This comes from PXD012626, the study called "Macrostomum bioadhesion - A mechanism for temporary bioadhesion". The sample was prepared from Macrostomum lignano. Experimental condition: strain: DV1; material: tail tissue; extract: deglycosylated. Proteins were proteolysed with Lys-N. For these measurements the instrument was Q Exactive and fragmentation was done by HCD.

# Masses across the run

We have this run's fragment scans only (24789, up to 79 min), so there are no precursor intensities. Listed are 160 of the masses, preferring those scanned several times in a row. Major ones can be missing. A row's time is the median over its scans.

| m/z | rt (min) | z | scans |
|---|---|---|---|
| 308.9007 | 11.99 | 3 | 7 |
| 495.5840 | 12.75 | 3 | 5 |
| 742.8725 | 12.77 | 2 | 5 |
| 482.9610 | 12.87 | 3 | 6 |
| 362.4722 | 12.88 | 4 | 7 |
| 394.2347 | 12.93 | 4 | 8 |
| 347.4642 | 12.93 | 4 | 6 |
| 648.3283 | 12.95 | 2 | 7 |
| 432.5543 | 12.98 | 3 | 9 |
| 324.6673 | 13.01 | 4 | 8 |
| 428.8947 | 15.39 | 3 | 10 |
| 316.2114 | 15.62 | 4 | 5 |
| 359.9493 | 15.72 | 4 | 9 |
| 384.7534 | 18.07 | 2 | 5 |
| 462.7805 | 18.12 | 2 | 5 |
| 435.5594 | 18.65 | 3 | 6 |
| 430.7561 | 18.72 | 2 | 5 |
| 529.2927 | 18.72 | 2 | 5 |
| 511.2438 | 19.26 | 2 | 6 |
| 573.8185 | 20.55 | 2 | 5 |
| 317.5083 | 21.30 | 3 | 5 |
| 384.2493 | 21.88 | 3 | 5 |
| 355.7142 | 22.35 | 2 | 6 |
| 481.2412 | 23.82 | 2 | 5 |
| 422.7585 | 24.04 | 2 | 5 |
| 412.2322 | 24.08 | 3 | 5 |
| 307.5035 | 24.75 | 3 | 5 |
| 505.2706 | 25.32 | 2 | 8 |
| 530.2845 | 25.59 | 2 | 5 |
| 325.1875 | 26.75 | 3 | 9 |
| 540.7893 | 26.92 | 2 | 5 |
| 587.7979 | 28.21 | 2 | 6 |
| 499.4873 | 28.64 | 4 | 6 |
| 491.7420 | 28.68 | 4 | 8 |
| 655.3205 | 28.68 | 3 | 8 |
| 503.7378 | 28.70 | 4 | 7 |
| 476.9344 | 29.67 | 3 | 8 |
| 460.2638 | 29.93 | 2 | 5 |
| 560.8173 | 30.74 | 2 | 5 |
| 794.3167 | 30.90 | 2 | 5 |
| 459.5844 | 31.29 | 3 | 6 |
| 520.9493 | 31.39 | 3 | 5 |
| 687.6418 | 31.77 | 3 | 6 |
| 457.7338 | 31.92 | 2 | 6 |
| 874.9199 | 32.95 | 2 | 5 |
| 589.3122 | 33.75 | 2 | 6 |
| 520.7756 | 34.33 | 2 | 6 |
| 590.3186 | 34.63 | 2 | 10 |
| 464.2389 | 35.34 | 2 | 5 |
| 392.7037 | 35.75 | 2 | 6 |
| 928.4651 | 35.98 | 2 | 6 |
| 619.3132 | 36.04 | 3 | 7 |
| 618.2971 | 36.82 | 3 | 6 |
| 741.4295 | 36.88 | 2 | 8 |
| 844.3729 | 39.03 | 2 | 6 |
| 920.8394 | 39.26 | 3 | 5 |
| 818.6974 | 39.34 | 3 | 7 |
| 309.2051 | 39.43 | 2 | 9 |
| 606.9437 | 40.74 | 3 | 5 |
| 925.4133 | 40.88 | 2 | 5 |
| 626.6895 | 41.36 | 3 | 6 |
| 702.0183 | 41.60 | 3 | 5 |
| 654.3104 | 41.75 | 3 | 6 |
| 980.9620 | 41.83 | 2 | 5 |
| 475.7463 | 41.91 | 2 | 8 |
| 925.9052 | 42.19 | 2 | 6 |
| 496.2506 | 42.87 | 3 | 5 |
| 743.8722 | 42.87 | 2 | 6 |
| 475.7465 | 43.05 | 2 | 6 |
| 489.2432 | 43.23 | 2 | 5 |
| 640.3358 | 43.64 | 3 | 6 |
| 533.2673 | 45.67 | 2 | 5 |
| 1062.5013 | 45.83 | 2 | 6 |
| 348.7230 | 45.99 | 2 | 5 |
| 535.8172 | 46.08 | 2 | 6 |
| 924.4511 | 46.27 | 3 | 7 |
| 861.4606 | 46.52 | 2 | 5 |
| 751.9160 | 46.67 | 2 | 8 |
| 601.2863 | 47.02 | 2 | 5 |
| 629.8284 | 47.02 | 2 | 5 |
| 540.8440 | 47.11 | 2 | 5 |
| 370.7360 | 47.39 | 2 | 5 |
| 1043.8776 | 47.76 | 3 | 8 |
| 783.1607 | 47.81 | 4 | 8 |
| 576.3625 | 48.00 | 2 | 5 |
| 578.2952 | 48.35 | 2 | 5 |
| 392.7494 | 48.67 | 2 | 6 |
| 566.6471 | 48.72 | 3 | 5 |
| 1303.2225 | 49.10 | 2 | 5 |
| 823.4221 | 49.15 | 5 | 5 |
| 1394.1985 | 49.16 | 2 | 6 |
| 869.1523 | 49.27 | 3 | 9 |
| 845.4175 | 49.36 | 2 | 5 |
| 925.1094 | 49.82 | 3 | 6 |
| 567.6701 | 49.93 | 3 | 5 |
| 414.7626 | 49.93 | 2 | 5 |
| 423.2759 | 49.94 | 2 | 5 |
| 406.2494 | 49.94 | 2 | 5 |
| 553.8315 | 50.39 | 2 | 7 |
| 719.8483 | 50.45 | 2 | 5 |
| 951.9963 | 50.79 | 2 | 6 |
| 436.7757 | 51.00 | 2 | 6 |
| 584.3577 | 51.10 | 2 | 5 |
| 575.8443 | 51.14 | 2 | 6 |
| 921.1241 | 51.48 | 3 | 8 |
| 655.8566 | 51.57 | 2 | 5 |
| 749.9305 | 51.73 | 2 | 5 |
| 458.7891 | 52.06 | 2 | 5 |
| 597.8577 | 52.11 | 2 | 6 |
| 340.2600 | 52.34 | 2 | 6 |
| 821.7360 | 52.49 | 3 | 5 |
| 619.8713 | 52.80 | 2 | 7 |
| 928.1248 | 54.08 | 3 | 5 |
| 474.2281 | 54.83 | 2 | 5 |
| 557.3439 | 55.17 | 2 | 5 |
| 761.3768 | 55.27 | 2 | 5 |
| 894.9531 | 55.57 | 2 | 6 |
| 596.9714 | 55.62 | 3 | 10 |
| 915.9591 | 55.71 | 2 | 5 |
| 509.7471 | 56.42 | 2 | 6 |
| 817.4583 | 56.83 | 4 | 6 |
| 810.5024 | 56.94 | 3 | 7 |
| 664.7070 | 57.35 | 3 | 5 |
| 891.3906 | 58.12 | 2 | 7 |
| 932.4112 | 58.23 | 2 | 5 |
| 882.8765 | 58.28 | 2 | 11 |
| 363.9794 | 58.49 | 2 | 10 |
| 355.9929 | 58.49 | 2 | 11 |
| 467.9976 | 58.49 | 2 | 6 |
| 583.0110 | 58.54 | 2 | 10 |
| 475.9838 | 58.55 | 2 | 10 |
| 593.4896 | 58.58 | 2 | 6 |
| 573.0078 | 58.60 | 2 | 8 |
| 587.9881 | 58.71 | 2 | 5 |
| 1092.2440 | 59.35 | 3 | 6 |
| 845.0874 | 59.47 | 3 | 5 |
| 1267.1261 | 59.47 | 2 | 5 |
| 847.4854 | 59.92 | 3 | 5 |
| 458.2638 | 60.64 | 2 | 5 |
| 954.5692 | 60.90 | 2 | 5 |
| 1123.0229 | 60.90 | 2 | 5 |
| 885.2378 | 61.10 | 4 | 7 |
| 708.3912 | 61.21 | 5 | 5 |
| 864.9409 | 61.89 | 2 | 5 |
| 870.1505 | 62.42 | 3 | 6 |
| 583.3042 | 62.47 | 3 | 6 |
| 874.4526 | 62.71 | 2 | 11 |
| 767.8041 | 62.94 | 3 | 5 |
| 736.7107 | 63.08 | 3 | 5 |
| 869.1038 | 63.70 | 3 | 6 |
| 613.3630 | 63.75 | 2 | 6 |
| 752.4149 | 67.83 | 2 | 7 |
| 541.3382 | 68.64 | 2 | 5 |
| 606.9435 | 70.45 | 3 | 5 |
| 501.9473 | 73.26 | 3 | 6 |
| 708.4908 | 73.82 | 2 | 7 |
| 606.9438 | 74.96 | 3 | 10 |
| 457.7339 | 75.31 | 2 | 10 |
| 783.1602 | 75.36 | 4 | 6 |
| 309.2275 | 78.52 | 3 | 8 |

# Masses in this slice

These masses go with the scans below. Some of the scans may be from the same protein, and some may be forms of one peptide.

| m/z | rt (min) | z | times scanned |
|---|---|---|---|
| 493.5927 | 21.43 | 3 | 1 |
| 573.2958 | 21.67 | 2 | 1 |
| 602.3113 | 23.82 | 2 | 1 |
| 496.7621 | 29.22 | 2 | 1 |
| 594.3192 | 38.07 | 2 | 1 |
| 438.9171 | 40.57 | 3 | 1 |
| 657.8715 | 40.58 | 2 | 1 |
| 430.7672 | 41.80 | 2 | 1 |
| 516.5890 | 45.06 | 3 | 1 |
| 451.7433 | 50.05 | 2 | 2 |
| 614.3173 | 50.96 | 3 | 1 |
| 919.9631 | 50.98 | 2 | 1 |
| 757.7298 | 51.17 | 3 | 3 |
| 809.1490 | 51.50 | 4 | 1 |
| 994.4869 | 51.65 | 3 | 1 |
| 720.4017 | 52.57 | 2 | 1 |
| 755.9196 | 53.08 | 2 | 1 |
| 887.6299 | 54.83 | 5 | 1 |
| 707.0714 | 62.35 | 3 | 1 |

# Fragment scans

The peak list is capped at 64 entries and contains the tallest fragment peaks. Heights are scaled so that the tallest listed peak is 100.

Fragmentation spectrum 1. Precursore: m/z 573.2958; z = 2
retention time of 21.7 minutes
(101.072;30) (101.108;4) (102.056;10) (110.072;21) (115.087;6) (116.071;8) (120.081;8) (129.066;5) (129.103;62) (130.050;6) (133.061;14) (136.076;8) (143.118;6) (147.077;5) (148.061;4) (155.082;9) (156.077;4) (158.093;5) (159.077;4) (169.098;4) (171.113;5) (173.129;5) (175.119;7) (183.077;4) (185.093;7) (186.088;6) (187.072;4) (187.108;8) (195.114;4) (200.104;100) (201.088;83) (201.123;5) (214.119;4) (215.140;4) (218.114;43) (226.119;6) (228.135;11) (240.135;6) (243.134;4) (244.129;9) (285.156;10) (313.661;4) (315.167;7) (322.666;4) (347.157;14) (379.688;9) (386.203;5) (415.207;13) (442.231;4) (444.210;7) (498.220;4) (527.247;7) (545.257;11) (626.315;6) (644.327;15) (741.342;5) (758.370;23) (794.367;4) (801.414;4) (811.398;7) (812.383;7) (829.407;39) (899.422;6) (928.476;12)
Fragment matches:
218.114,y2
244.129,b2
315.167,b3
444.210,b4
545.257,b5
644.327,b6
322.666,b6^2
758.370,b7
379.688,b7^2
829.407,b8
415.207,b8^2
928.476,b9
200.104,y2-H2O
201.088,y2-NH3
226.119,b2-H2O
527.247,b5-H2O
626.315,b6-H2O
313.661,b6-H2O^2
741.342,b7-NH3
811.398,b8-H2O
812.383,b8-NH3
101.108,a1
801.414,a8
143.118,internal-AV-CO
158.093,internal-NA-CO
159.077,internal-DA-CO
171.113,internal-AV
173.129,internal-TV-CO
186.088,internal-NA
187.072,internal-DA
201.123,internal-TV
214.119,internal-VN
228.135,internal-VQ
285.156,internal-VNA
386.203,internal-TVNA
101.072,Q immonium
102.056,E immonium
Call: KDAETVNAVQA (99%)
From: Heterogeneous nuclear ribonucleoprotein A1 (A0A1I8G5D6)

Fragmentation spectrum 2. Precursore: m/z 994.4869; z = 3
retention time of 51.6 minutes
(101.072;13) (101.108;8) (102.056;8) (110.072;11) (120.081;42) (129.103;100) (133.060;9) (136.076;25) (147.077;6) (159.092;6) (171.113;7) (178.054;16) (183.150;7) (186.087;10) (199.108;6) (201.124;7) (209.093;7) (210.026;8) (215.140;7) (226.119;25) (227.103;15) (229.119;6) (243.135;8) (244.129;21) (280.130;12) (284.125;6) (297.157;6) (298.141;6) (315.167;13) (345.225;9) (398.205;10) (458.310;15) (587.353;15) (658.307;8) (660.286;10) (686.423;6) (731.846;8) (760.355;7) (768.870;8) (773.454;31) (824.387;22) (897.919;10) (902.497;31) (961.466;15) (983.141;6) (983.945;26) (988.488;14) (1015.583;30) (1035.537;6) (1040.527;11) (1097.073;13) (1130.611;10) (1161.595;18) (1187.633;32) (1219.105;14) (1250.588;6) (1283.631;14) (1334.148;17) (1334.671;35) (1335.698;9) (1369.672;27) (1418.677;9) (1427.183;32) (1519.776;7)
Fragment matches:
345.225,y3
458.310,y4
587.353,y5
686.423,y6
773.454,y7
902.497,y8
1015.583,y9
1130.611,y10
1187.633,y11
1519.776,y14
1040.527,y18^2
1097.073,y19^2
1161.595,y20^2
1219.105,y21^2
1283.631,y22^2
1334.148,y23^2
1369.672,y24^2
1427.183,y25^2
244.129,b2
315.167,b3
660.286,b6
658.307,b11^2
731.846,b12^2
760.355,b13^2
824.387,b14^2
897.919,b15^2
983.945,b17^2
1418.677,y25-NH3^2
226.119,b2-H2O
227.103,b2-NH3
297.157,b3-H2O
298.141,b3-NH3
398.205,b4-H2O
101.108,a1
988.488,p-H2O^3
186.087,internal-GQ
201.124,internal-DI-CO
215.140,internal-EI-CO
229.119,internal-DI
243.135,internal-EI
101.072,Q immonium
102.056,E immonium
120.081,F immonium
Call: KDATEDEIREQFGQFGDIESVEIARV (99%)
From: Heterogeneous nuclear ribonucleoprotein A1 (A0A1I8G5D6)

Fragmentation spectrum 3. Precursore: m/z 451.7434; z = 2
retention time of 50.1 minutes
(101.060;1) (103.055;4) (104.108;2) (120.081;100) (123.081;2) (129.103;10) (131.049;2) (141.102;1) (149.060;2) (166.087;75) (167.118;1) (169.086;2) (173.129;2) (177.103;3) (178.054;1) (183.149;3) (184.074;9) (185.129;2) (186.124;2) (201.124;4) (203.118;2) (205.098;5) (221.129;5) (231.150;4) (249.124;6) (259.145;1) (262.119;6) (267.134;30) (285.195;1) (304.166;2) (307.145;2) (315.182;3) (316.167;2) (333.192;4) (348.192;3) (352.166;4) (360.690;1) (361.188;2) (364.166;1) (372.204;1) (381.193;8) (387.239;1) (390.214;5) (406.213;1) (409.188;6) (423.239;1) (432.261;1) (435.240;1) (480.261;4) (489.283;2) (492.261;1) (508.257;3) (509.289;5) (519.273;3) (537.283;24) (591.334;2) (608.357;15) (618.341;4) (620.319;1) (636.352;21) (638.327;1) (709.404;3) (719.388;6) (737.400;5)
Fragment matches:
166.087,y1
267.134,y2
186.124,b2
333.192,b3
390.214,b4
537.283,b5
636.352,b6
737.400,b7
249.124,y2-H2O
348.192,y3-H2O
315.182,b3-H2O
316.167,b3-NH3
372.204,b4-H2O
519.273,b5-H2O
618.341,b6-H2O
719.388,b7-H2O
360.690,b7-NH3^2
509.289,a5
608.357,a6
709.404,a7
173.129,internal-VT-CO
177.103,internal-GF-CO
201.124,internal-VT
205.098,internal-GF
262.119,internal-GFG
304.166,internal-GFV
352.166,internal-FGF
409.188,internal-GFGF
120.081,F immonium
Call: KGFGFVTF (99%)
From: Heterogeneous nuclear ribonucleoprotein A1 (A0A1I8G5D6)

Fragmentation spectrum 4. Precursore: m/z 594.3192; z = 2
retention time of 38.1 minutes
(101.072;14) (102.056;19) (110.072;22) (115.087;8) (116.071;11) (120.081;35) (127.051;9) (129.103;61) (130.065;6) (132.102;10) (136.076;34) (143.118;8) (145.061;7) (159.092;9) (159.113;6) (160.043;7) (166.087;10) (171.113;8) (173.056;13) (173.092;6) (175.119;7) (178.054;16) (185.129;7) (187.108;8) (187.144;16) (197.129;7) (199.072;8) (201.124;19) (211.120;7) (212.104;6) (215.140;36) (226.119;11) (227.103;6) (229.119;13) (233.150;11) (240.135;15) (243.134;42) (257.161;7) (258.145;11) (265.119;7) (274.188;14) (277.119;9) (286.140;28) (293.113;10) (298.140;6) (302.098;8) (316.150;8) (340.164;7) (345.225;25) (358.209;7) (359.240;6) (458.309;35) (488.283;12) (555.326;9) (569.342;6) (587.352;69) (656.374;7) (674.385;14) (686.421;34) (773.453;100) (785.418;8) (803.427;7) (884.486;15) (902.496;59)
Compared with scan 2, the neutral mass is about 1793.82 Da lighter. The peaks in common include scan 2's y3, y4, y5, y6, y7 and y8.
Fragment matches:
274.188,y2
345.225,y3
458.309,y4
587.352,y5
686.421,y6
773.453,y7
902.496,y8
173.056,b2
286.140,b3
257.161,y2-NH3
569.342,y5-H2O
884.486,y8-H2O
145.061,a2
258.145,a3
298.140,internal-ESV-H2O
316.150,internal-ESV
102.056,E immonium
Call: GDIESVEIARV (99%)
From: Heterogeneous nuclear ribonucleoprotein A1 (A0A1I8G5D6)

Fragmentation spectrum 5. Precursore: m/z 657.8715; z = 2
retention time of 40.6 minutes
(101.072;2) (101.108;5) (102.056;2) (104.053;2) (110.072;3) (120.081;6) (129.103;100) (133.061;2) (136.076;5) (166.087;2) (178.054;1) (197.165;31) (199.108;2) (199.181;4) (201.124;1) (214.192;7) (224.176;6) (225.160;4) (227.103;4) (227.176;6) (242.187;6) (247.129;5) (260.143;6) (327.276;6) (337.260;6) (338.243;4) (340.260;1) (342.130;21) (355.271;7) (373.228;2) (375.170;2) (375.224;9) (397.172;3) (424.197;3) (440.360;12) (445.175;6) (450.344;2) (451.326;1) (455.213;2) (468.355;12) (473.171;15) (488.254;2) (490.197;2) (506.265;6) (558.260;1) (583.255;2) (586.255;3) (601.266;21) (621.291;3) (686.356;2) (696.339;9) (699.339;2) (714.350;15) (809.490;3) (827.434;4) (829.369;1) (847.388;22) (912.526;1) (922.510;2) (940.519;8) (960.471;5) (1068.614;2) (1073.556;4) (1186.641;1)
Fragment matches:
247.129,y2
375.224,y3
506.265,y4
621.291,y5
847.388,y7
424.197,y7^2
960.471,y8
1073.556,y9
1186.641,y10
242.187,b2
355.271,b3
468.355,b4
940.519,b8
1068.614,b9
488.254,y4-H2O
224.176,b2-H2O
225.160,b2-NH3
337.260,b3-H2O
338.243,b3-NH3
450.344,b4-H2O
451.326,b4-NH3
922.510,b8-H2O
101.108,a1
214.192,a2
327.276,a3
440.360,a4
912.526,a8
340.260,internal-ILL
342.130,internal-PED
373.228,internal-MKL
375.170,internal-DMK
455.213,internal-LPED
473.171,internal-PEDM
601.266,internal-PEDMK
714.350,internal-PEDMKL
102.056,E immonium
104.053,M immonium
Call: KILLPEDMKLD (99%)
From: WSC domain-containing protein (BOX15_Mlig001653g2, A0A267G7C1)

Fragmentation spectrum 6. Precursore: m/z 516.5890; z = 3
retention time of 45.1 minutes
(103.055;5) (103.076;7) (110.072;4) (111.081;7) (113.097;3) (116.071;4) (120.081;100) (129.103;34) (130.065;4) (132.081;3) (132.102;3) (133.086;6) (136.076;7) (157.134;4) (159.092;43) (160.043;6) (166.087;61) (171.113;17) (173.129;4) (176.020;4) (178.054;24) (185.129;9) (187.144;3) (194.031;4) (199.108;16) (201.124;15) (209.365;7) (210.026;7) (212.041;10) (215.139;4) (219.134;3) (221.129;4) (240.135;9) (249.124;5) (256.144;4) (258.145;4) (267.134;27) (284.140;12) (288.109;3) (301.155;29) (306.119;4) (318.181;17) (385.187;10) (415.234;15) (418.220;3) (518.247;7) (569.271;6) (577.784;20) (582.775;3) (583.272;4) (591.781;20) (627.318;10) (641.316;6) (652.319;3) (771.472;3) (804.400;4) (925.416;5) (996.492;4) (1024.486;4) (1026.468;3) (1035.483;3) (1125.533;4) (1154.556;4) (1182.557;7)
Fragment matches:
166.087,y1
267.134,y2
258.145,b2
1035.483,b10
518.247,b10^2
1182.557,b11
591.781,b11^2
641.316,b12^2
249.124,y2-H2O
240.135,b2-H2O
582.775,b11-H2O^2
583.272,b11-NH3^2
1154.556,a11
418.220,internal-RGFG
120.081,F immonium
Call: KETGDSRGFGFVTF (90%)
From: Heterogeneous nuclear ribonucleoprotein A1 (A0A1I8G5D6)

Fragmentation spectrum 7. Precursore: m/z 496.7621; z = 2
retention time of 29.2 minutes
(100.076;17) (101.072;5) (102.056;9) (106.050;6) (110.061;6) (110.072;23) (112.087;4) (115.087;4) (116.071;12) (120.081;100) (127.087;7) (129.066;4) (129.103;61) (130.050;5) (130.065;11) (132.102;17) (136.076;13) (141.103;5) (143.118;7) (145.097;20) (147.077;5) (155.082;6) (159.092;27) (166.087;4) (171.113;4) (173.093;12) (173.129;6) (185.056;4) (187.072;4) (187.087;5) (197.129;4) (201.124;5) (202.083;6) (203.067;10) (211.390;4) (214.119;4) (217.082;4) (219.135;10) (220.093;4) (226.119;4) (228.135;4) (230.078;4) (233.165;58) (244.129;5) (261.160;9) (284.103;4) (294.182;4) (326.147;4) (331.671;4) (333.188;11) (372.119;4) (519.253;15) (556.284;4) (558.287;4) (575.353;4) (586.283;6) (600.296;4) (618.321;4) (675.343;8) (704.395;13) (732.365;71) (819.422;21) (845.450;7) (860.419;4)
Fragment matches:
106.050,y1
333.188,y3
519.253,y5
618.321,y6
675.343,y7
732.365,y8
845.450,y9
261.160,b2
233.165,a2
214.119,internal-GGV
228.135,internal-LGG
112.087,R-NH3 immonium
120.081,F immonium
Call: FLGGVADRAS (99%)
From: RRM domain-containing protein (A0A1I8I8X6)

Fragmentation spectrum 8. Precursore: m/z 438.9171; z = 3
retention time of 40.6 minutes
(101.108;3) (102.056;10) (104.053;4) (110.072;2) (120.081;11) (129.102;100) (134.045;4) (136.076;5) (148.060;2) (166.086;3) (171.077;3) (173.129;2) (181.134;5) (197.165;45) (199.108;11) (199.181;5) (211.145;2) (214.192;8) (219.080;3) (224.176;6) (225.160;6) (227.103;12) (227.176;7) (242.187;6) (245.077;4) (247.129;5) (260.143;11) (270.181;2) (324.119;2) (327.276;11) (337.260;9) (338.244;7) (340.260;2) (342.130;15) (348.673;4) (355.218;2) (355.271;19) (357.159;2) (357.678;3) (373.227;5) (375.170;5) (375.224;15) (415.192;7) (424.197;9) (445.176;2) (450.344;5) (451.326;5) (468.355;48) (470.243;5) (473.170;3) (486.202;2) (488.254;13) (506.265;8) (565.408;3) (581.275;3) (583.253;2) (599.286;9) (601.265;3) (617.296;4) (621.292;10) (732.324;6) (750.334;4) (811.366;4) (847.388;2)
Same neutral mass as scan 5, at another charge and at about the same time. Shared peaks include that scan's b3, b4, y2, y3, y4, y5, y7 and y7^2.
Fragment matches:
134.045,y1
247.129,y2
375.224,y3
506.265,y4
621.292,y5
750.334,y6
847.388,y7
424.197,y7^2
242.187,b2
355.271,b3
468.355,b4
565.408,b5
488.254,y4-H2O
732.324,y6-H2O
415.192,y7-H2O^2
224.176,b2-H2O
225.160,b2-NH3
337.260,b3-H2O
338.244,b3-NH3
450.344,b4-H2O
451.326,b4-NH3
101.108,a1
214.192,a2
327.276,a3
199.108,internal-PE-CO
199.181,internal-IL-CO
211.145,internal-LP
227.103,internal-PE
227.176,internal-IL
245.077,internal-ED
260.143,internal-MK
324.119,internal-PED-H2O
340.260,internal-ILL
342.130,internal-PED
373.227,internal-MKL
375.170,internal-DMK
473.170,internal-PEDM
601.265,internal-PEDMK
102.056,E immonium
104.053,M immonium
Call: KILLPEDMKLD (99%)
From: WSC domain-containing protein (BOX15_Mlig001653g2, A0A267G7C1)

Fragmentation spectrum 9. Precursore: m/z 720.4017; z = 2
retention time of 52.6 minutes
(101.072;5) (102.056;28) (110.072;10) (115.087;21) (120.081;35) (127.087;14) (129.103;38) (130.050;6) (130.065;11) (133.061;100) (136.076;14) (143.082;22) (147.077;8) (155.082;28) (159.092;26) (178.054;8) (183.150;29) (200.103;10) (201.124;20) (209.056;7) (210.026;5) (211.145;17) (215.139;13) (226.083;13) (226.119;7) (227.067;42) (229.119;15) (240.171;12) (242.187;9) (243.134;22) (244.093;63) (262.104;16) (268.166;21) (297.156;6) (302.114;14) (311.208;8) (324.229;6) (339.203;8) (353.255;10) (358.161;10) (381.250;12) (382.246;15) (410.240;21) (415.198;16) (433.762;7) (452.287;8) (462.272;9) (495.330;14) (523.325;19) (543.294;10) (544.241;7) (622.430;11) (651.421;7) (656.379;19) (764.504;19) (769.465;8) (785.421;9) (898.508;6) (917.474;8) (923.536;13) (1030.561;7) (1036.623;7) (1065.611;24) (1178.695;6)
Fragment matches:
133.061,y1
262.104,y2
917.474,y7
1030.561,y8
143.082,b2
200.103,b3
297.156,b4
410.240,b5
523.325,b6
651.421,b7
764.504,b8
1065.611,b10
1178.695,b11
244.093,y2-H2O
358.161,y3-NH3
115.087,a2
382.246,a5
495.330,a6
226.119,internal-AGP
268.166,internal-GPI
324.229,internal-PII
339.203,internal-AGPI
381.250,internal-GPII
415.198,internal-IWD
543.294,internal-KIWD
544.241,internal-WDLE
102.056,E immonium
159.092,W immonium
Call: AAGPIIKIWDLEN (99%)
From: Small ribosomal subunit protein RACK1 (A0A1I8G4W9)

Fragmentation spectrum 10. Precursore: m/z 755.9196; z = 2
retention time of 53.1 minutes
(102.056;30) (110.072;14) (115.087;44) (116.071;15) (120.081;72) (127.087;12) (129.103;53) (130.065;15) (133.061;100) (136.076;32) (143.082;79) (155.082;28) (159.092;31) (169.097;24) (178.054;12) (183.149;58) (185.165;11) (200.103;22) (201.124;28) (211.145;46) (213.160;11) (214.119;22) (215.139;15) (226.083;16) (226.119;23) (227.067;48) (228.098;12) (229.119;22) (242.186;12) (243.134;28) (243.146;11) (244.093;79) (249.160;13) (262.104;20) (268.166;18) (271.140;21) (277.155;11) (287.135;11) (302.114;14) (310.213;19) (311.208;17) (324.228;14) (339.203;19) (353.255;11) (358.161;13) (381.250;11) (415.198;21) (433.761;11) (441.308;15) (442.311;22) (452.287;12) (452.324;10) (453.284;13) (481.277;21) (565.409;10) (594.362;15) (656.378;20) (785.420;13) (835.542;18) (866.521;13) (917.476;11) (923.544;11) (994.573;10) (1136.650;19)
Against scan 9, this peptide measures about 71.04 Da heavier. Shared peaks include scan 9's b2, y1, y2 and y7. Moved by the same mass: scan 9's b3 to 271.140 (b4 here), b5 to 481.277 (b6 here), b6 to 594.362 (b7 here), b8 to 835.542 (b9 here), b10 to 1136.650 (b11 here).
Fragment matches:
133.061,y1
262.104,y2
917.476,y7
143.082,b2
214.119,b3
271.140,b4
481.277,b6
594.362,b7
835.542,b9
1136.650,b11
244.093,y2-H2O
358.161,y3-NH3
115.087,a2
243.146,a4
453.284,a6
200.103,internal-AAG
226.119,internal-AGP
268.166,internal-GPI
324.228,internal-PII
339.203,internal-AGPI
381.250,internal-GPII
415.198,internal-IWD
452.324,internal-PIIK
565.409,internal-PIIKI
102.056,E immonium
159.092,W immonium
Call: AAAGPIIKIWDLEN (99%)
From: Small ribosomal subunit protein RACK1 (A0A1I8G4W9)

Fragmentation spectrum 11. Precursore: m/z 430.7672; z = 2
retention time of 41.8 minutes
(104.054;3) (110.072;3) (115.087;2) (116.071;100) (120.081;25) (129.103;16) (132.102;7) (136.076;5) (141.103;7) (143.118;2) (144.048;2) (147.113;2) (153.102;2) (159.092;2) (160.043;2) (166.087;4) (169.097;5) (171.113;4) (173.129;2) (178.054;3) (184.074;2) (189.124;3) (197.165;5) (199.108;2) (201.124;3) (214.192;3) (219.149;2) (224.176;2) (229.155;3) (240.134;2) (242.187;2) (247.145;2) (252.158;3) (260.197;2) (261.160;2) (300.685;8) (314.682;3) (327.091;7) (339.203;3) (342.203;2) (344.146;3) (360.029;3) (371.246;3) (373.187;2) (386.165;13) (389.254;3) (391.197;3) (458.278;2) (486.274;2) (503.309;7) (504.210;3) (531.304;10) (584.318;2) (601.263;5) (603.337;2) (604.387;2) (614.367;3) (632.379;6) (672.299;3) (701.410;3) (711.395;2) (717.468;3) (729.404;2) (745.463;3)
Fragment matches:
116.071,y1
229.155,y2
242.187,b2
389.254,b3
632.379,b6
745.463,b7
224.176,b2-H2O
371.246,b3-H2O
614.367,b6-H2O
214.192,a2
604.387,a6
717.468,a7
173.129,internal-SL-CO
201.124,internal-SL
219.149,internal-FV-CO
247.145,internal-FV
261.160,internal-LF
391.197,internal-FVGS
120.081,F immonium
Call: KLFVGSLP (95%)
From: Heterogeneous nuclear ribonucleoprotein A1 (A0A1I8G5D6)

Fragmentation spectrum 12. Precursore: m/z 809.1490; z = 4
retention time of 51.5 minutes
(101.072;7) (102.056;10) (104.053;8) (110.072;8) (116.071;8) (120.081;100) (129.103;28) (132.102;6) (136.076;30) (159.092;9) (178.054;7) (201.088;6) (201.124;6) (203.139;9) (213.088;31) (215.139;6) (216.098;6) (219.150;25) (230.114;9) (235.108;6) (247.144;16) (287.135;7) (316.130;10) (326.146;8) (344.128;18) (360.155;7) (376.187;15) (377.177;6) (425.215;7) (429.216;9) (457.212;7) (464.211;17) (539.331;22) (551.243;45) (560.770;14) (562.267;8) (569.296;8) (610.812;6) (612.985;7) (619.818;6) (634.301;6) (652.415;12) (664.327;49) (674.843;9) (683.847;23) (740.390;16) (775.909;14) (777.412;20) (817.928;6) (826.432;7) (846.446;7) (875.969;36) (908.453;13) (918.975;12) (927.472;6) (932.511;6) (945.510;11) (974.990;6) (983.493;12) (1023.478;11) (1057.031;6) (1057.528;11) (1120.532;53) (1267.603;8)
Fragment matches:
377.177,y3
464.211,y4
551.243,y5
664.327,y6
777.412,y7
908.453,y8
1023.478,y9
1120.532,y10
560.770,y10^2
1267.603,y11
634.301,y11^2
569.296,b11^2
619.818,b12^2
683.847,b13^2
740.390,b14^2
775.909,b15^2
826.432,b16^2
918.975,b18^2
612.985,b18^3
983.493,b19^2
1057.031,b20^2
360.155,y3-NH3
610.812,b12-H2O^2
674.843,b13-H2O^2
974.990,b19-NH3^2
201.088,internal-AE
201.124,internal-SL
213.088,internal-PD
215.139,internal-LT
216.098,internal-TN
230.114,internal-TQ
287.135,internal-ATN
344.128,internal-PDM
457.212,internal-PDMI
101.072,Q immonium
102.056,E immonium
104.053,M immonium
110.072,H immonium
120.081,F immonium
159.092,W immonium
1057.528,b20^2 13C
Call: KGSLTGHNGWVTQIATNAEFPDMILSSSRD selected as M+1 (99%)
From: Small ribosomal subunit protein RACK1 (A0A1I8G4W9)

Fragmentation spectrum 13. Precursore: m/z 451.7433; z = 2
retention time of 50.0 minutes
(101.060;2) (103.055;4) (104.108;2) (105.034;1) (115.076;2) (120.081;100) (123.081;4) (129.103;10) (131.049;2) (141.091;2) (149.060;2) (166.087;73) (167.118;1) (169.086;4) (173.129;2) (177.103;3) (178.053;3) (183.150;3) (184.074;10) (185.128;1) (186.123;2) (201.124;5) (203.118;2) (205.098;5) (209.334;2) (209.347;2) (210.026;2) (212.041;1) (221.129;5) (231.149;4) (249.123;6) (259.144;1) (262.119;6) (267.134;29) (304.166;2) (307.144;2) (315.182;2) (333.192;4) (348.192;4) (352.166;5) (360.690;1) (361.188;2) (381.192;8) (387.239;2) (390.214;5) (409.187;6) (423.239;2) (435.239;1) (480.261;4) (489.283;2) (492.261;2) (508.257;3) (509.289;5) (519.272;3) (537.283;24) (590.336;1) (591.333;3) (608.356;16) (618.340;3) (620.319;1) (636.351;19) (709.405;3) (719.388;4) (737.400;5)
Same precursor as scan 3 and at about the same time. Recurring here: that scan's b2, b3, b4, b5, b6, b7, y1 and y2.
Fragment matches:
166.087,y1
267.134,y2
186.123,b2
333.192,b3
390.214,b4
537.283,b5
636.351,b6
737.400,b7
249.123,y2-H2O
348.192,y3-H2O
315.182,b3-H2O
519.272,b5-H2O
618.340,b6-H2O
719.388,b7-H2O
360.690,b7-NH3^2
509.289,a5
608.356,a6
709.405,a7
173.129,internal-VT-CO
177.103,internal-GF-CO
201.124,internal-VT
205.098,internal-GF
262.119,internal-GFG
304.166,internal-GFV
352.166,internal-FGF
409.187,internal-GFGF
120.081,F immonium
Call: KGFGFVTF (99%)
From: Heterogeneous nuclear ribonucleoprotein A1 (A0A1I8G5D6)

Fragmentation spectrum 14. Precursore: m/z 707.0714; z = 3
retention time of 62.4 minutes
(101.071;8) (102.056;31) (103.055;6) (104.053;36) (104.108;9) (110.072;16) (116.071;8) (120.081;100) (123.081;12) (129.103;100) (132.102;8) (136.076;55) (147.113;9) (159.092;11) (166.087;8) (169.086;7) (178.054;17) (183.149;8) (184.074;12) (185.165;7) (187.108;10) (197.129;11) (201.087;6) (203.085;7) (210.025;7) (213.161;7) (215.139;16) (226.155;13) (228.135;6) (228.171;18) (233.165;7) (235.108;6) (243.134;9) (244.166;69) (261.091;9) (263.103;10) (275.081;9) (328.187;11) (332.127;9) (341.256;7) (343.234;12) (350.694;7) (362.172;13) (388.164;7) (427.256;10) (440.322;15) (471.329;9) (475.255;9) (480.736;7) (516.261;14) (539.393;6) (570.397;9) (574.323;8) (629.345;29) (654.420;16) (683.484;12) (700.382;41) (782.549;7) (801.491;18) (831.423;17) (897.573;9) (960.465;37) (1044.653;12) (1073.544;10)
Fragment matches:
147.113,y1
244.166,y2
343.234,y3
471.329,y4
570.397,y5
683.484,y6
782.549,y7
897.573,y8
1044.653,y9
516.261,b5
629.345,b6
700.382,b7
350.694,b7^2
831.423,b8
960.465,b9
480.736,b9^2
1073.544,b10
129.103,y1-H2O
226.155,y2-H2O
185.165,internal-VI-CO
197.129,internal-VP
203.085,internal-AM
213.161,internal-VI
215.139,internal-EI-CO
228.135,internal-GGL
228.171,internal-VK
235.108,internal-FD-CO
243.134,internal-EI
261.091,internal-ME
263.103,internal-FD
275.081,internal-C[Carbamidomethyl]GG
328.187,internal-DVI
332.127,internal-AME
341.256,internal-IVK
362.172,internal-FDV
388.164,internal-C[Carbamidomethyl]GGL
427.256,internal-DVIV
440.322,internal-VIVK
475.255,internal-IFDV
102.056,E immonium
104.053,M immonium
120.081,F immonium
Call: KC[Carbamidomethyl]GGLIAMEIFDVIVKVPK selected as M+2 (99%)
From: WSC domain-containing protein (BOX15_Mlig001653g2, A0A267G7C1)

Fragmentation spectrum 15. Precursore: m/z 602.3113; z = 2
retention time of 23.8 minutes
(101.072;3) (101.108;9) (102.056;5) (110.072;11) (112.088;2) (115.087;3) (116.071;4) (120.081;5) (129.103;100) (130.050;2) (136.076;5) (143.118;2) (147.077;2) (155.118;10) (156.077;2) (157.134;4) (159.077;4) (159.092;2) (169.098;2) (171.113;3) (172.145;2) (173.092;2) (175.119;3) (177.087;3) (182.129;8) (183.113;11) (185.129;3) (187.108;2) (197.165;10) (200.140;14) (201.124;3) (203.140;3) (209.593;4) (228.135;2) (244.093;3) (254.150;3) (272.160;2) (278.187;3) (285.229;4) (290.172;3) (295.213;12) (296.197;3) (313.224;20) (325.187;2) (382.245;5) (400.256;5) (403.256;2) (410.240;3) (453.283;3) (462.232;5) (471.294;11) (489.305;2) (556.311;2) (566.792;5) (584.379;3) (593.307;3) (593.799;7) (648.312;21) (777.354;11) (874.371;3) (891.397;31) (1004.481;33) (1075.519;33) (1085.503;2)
Fragment matches:
177.087,y2
462.232,y4
648.312,y5
777.354,y6
891.397,y7
1004.481,y8
1075.519,y9
200.140,b2
313.224,b3
556.311,b5
159.077,y2-H2O
874.371,y7-NH3
182.129,b2-H2O
183.113,b2-NH3
295.213,b3-H2O
296.197,b3-NH3
410.240,b4-NH3
101.108,a1
172.145,a2
285.229,a3
593.307,p-H2O^2
593.799,p-NH3^2
157.134,internal-AI-CO
185.129,internal-AI
228.135,internal-IN
244.093,internal-NE
102.056,E immonium
112.088,R-NH3 immonium
159.092,W immonium
Call: KAINEWRESA (99%)
From: Uncharacterized protein (BOX15_Mlig005152g1, A0A267GCW9)

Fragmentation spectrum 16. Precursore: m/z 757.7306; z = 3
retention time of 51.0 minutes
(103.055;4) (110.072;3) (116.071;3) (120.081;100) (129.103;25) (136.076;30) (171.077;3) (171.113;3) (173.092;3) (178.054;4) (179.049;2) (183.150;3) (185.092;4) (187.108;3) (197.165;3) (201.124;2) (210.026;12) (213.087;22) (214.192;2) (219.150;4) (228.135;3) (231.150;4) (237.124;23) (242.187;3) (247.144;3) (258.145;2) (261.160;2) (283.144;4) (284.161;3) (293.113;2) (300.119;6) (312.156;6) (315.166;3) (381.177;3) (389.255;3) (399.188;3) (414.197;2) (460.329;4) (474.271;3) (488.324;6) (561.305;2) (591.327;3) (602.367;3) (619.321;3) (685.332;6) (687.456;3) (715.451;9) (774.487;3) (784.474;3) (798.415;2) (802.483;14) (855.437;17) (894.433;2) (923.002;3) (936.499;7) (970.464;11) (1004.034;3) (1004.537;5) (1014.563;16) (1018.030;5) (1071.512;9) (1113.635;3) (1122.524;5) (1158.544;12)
Fragment matches:
237.124,y2
685.332,y5
798.415,y6
855.437,y7
970.464,y8
1071.512,y9
1158.544,y10
242.187,b2
389.255,b3
488.324,b4
602.367,b6
715.451,b7
802.483,b8
1014.563,b10
1113.635,b11
936.499,b18^2
1018.030,b19^2
784.474,b8-H2O
214.192,a2
460.329,a4
687.456,a7
774.487,a8
171.113,internal-GL
185.092,internal-SP
187.108,internal-VS
201.124,internal-LS
213.087,internal-PD
219.150,internal-FV-CO
228.135,internal-GGL
247.144,internal-FV
258.145,internal-GLS
261.160,internal-IF
293.113,internal-EY
300.119,internal-SPD
312.156,internal-PDV
315.166,internal-GGLS
399.188,internal-SPDV
120.081,F immonium
136.076,Y immonium
Call: KIFVGGLSPDVSTDGLREYFA (99%)
From: Heterogeneous nuclear ribonucleoprotein A1 (A0A1I8G5D6)

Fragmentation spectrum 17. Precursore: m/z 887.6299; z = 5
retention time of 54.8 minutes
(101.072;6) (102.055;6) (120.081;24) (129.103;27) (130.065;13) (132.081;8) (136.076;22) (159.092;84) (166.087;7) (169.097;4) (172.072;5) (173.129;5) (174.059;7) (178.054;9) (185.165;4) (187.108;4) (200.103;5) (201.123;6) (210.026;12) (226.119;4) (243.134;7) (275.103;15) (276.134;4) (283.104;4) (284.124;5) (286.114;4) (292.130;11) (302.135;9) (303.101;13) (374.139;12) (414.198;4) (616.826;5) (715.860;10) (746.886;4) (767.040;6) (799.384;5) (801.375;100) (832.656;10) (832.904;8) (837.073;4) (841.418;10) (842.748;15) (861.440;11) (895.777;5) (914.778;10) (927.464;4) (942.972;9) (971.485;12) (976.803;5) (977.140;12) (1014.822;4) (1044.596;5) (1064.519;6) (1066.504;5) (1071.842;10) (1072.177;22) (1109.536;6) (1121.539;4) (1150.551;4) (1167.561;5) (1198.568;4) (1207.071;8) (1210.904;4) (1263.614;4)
Fragment matches: no ion series assigned
Call: unidentified

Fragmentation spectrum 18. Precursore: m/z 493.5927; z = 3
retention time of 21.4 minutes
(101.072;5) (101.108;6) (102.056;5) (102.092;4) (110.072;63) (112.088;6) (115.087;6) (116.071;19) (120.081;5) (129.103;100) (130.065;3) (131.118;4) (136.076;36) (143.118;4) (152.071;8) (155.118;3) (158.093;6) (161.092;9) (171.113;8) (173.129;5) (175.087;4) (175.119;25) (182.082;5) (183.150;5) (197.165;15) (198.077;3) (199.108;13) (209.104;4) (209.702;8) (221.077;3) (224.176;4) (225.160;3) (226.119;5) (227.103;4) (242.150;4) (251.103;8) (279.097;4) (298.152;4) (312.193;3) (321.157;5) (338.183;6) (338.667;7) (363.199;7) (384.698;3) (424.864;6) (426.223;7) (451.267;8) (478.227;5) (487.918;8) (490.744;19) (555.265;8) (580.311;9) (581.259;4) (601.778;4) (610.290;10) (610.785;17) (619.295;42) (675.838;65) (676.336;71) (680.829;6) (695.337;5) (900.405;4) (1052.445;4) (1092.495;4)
Fragment matches:
175.119,y1
338.183,y2
451.267,y3
580.311,y4
695.337,y5
426.223,y6^2
490.744,y7^2
555.265,y8^2
619.295,y9^2
675.838,y10^2
158.093,y1-NH3
321.157,y2-NH3
1092.495,y8-NH3
610.290,y9-H2O^2
610.785,y9-NH3^2
224.176,b2-H2O
225.160,b2-NH3
101.108,a1
487.918,p-NH3^3
101.072,Q immonium
102.056,E immonium
112.088,R-NH3 immonium
136.076,Y immonium
676.336,y10^2 13C
Call: KLQEERDELYR (99%)
From: Dynein regulatory complex subunit 4 (A0A1I8INC5)

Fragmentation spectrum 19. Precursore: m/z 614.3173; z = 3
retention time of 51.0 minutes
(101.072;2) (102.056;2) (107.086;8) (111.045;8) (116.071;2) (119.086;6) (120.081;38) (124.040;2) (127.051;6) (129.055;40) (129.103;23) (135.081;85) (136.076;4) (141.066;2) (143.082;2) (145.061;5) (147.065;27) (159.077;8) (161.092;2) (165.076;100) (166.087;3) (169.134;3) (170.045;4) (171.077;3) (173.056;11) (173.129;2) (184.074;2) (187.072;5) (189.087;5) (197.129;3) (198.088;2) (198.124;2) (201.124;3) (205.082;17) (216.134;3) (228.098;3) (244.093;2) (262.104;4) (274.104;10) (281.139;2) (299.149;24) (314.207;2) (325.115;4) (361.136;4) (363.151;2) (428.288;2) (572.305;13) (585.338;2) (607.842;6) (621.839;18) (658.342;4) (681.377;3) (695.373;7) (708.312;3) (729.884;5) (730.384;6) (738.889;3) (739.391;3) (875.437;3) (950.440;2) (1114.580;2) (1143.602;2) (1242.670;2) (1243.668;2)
Fragment matches:
205.082,y2
262.104,y3
363.151,y4
216.134,b2
428.288,b4
658.342,b6
1143.602,b10
572.305,b10^2
1242.670,b11
621.839,b11^2
695.373,b12^2
738.889,b13^2
875.437,b16^2
187.072,y2-H2O
244.093,y3-H2O
198.124,b2-H2O
729.884,b13-H2O^2
274.104,internal-TGD
361.136,internal-STGD
102.056,E immonium
120.081,F immonium
730.384,b13-H2O^2 13C
739.391,b13^2 13C
1243.668,b11 13C
Call: KSLVDDLRSEVFSTGDA selected as M+2 (90%)
From: Small ribosomal subunit protein RACK1 (A0A1I8G4W9)

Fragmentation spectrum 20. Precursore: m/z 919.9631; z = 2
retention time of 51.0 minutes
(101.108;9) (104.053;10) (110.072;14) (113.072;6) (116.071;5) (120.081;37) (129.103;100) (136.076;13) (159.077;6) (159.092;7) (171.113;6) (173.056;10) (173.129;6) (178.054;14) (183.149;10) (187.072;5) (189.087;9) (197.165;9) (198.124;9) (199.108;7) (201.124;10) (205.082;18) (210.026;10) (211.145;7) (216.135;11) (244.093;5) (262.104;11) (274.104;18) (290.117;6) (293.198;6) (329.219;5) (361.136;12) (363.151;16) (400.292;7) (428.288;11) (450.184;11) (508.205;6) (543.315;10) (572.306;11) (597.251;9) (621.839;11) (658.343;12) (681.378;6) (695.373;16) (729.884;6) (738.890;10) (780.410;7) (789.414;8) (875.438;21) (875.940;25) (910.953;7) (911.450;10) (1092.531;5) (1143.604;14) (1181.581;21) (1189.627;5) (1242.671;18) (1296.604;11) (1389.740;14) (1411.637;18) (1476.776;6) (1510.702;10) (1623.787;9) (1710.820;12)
Fragment matches:
205.082,y2
262.104,y3
363.151,y4
450.184,y5
597.251,y6
1181.581,y11
1296.604,y12
1411.637,y13
1510.702,y14
1623.787,y15
1710.820,y16
216.135,b2
329.219,b3
428.288,b4
543.315,b5
658.343,b6
1143.604,b10
572.306,b10^2
1242.671,b11
621.839,b11^2
1389.740,b12
695.373,b12^2
1476.776,b13
738.890,b13^2
789.414,b14^2
875.438,b16^2
187.072,y2-H2O
244.093,y3-H2O
198.124,b2-H2O
199.108,b2-NH3
729.884,b13-H2O^2
780.410,b14-H2O^2
101.108,a1
400.292,a4
910.953,p-H2O^2
911.450,p-NH3^2
159.077,internal-TG
173.056,internal-GD
173.129,internal-SL-CO
189.087,internal-ST
201.124,internal-SL
274.104,internal-TGD
361.136,internal-STGD
120.081,F immonium
875.940,b16^2 13C
Call: KSLVDDLRSEVFSTGDA (99%)
From: Small ribosomal subunit protein RACK1 (A0A1I8G4W9)

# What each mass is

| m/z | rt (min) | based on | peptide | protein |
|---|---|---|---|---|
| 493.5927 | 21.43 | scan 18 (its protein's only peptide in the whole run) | KLQEERDELYR | Dynein regulatory complex subunit 4 (A0A1I8INC5) (rests on one peptide) |
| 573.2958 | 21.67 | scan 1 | KDAETVNAVQA | Heterogeneous nuclear ribonucleoprotein A1 (A0A1I8G5D6) |
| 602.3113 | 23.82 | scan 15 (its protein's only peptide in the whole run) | KAINEWRESA | Uncharacterized protein (A0A267GCW9) (rests on one peptide) |
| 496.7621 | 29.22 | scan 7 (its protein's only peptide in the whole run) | FLGGVADRAS | RRM domain-containing protein (A0A1I8I8X6) (rests on one peptide) |
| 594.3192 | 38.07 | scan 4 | GDIESVEIARV | Heterogeneous nuclear ribonucleoprotein A1 (A0A1I8G5D6) |
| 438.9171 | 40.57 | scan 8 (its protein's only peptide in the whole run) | KILLPEDMKLD | WSC domain-containing protein (A0A267G7C1) (rests on one peptide) |
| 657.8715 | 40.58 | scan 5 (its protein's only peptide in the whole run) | KILLPEDMKLD | WSC domain-containing protein (A0A267G7C1) (rests on one peptide) |
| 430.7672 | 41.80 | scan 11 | KLFVGSLP | Heterogeneous nuclear ribonucleoprotein A1 (A0A1I8G5D6) |
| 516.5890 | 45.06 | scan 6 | KETGDSRGFGFVTF | Heterogeneous nuclear ribonucleoprotein A1 (A0A1I8G5D6) |
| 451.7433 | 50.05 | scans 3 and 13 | KGFGFVTF | Heterogeneous nuclear ribonucleoprotein A1 (A0A1I8G5D6) |
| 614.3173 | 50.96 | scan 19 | KSLVDDLRSEVFSTGDA selected as M+2 | Small ribosomal subunit protein RACK1 (A0A1I8G4W9) |
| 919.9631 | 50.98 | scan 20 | KSLVDDLRSEVFSTGDA | Small ribosomal subunit protein RACK1 (A0A1I8G4W9) |
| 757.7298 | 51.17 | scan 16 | KIFVGGLSPDVSTDGLREYFA | Heterogeneous nuclear ribonucleoprotein A1 (A0A1I8G5D6) |
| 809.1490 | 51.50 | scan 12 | KGSLTGHNGWVTQIATNAEFPDMILSSSRD selected as M+1 | Small ribosomal subunit protein RACK1 (A0A1I8G4W9) |
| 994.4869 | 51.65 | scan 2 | KDATEDEIREQFGQFGDIESVEIARV | Heterogeneous nuclear ribonucleoprotein A1 (A0A1I8G5D6) |
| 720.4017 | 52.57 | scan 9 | AAGPIIKIWDLEN | Small ribosomal subunit protein RACK1 (A0A1I8G4W9) |
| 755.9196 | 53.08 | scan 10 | AAAGPIIKIWDLEN | Small ribosomal subunit protein RACK1 (A0A1I8G4W9) |
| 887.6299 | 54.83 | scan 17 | unassigned | - |
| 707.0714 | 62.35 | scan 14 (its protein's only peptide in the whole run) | KC[Carbamidomethyl]GGLIAMEIFDVIVKVPK selected as M+2 | WSC domain-containing protein (A0A267G7C1) (rests on one peptide) |

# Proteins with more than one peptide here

- Scans 1, 2, 3, 4, 6, 11, 13 and 16: 7 peptides of Heterogeneous nuclear ribonucleoprotein A1 (A0A1I8G5D6). These scans cover residues 400-420, 440-458 and 491-538 of its 651 residues.
- Scans 5, 8 and 14: 2 peptides of WSC domain-containing protein (BOX15_Mlig001653g2, A0A267G7C1). These scans cover residues 195-205 and 221-239 of its 242 residues.
- Scans 9, 10, 12, 19 and 20: 4 peptides of Small ribosomal subunit protein RACK1 (A0A1I8G4W9). These scans cover residues 8-37 and 249-279 of its 319 residues.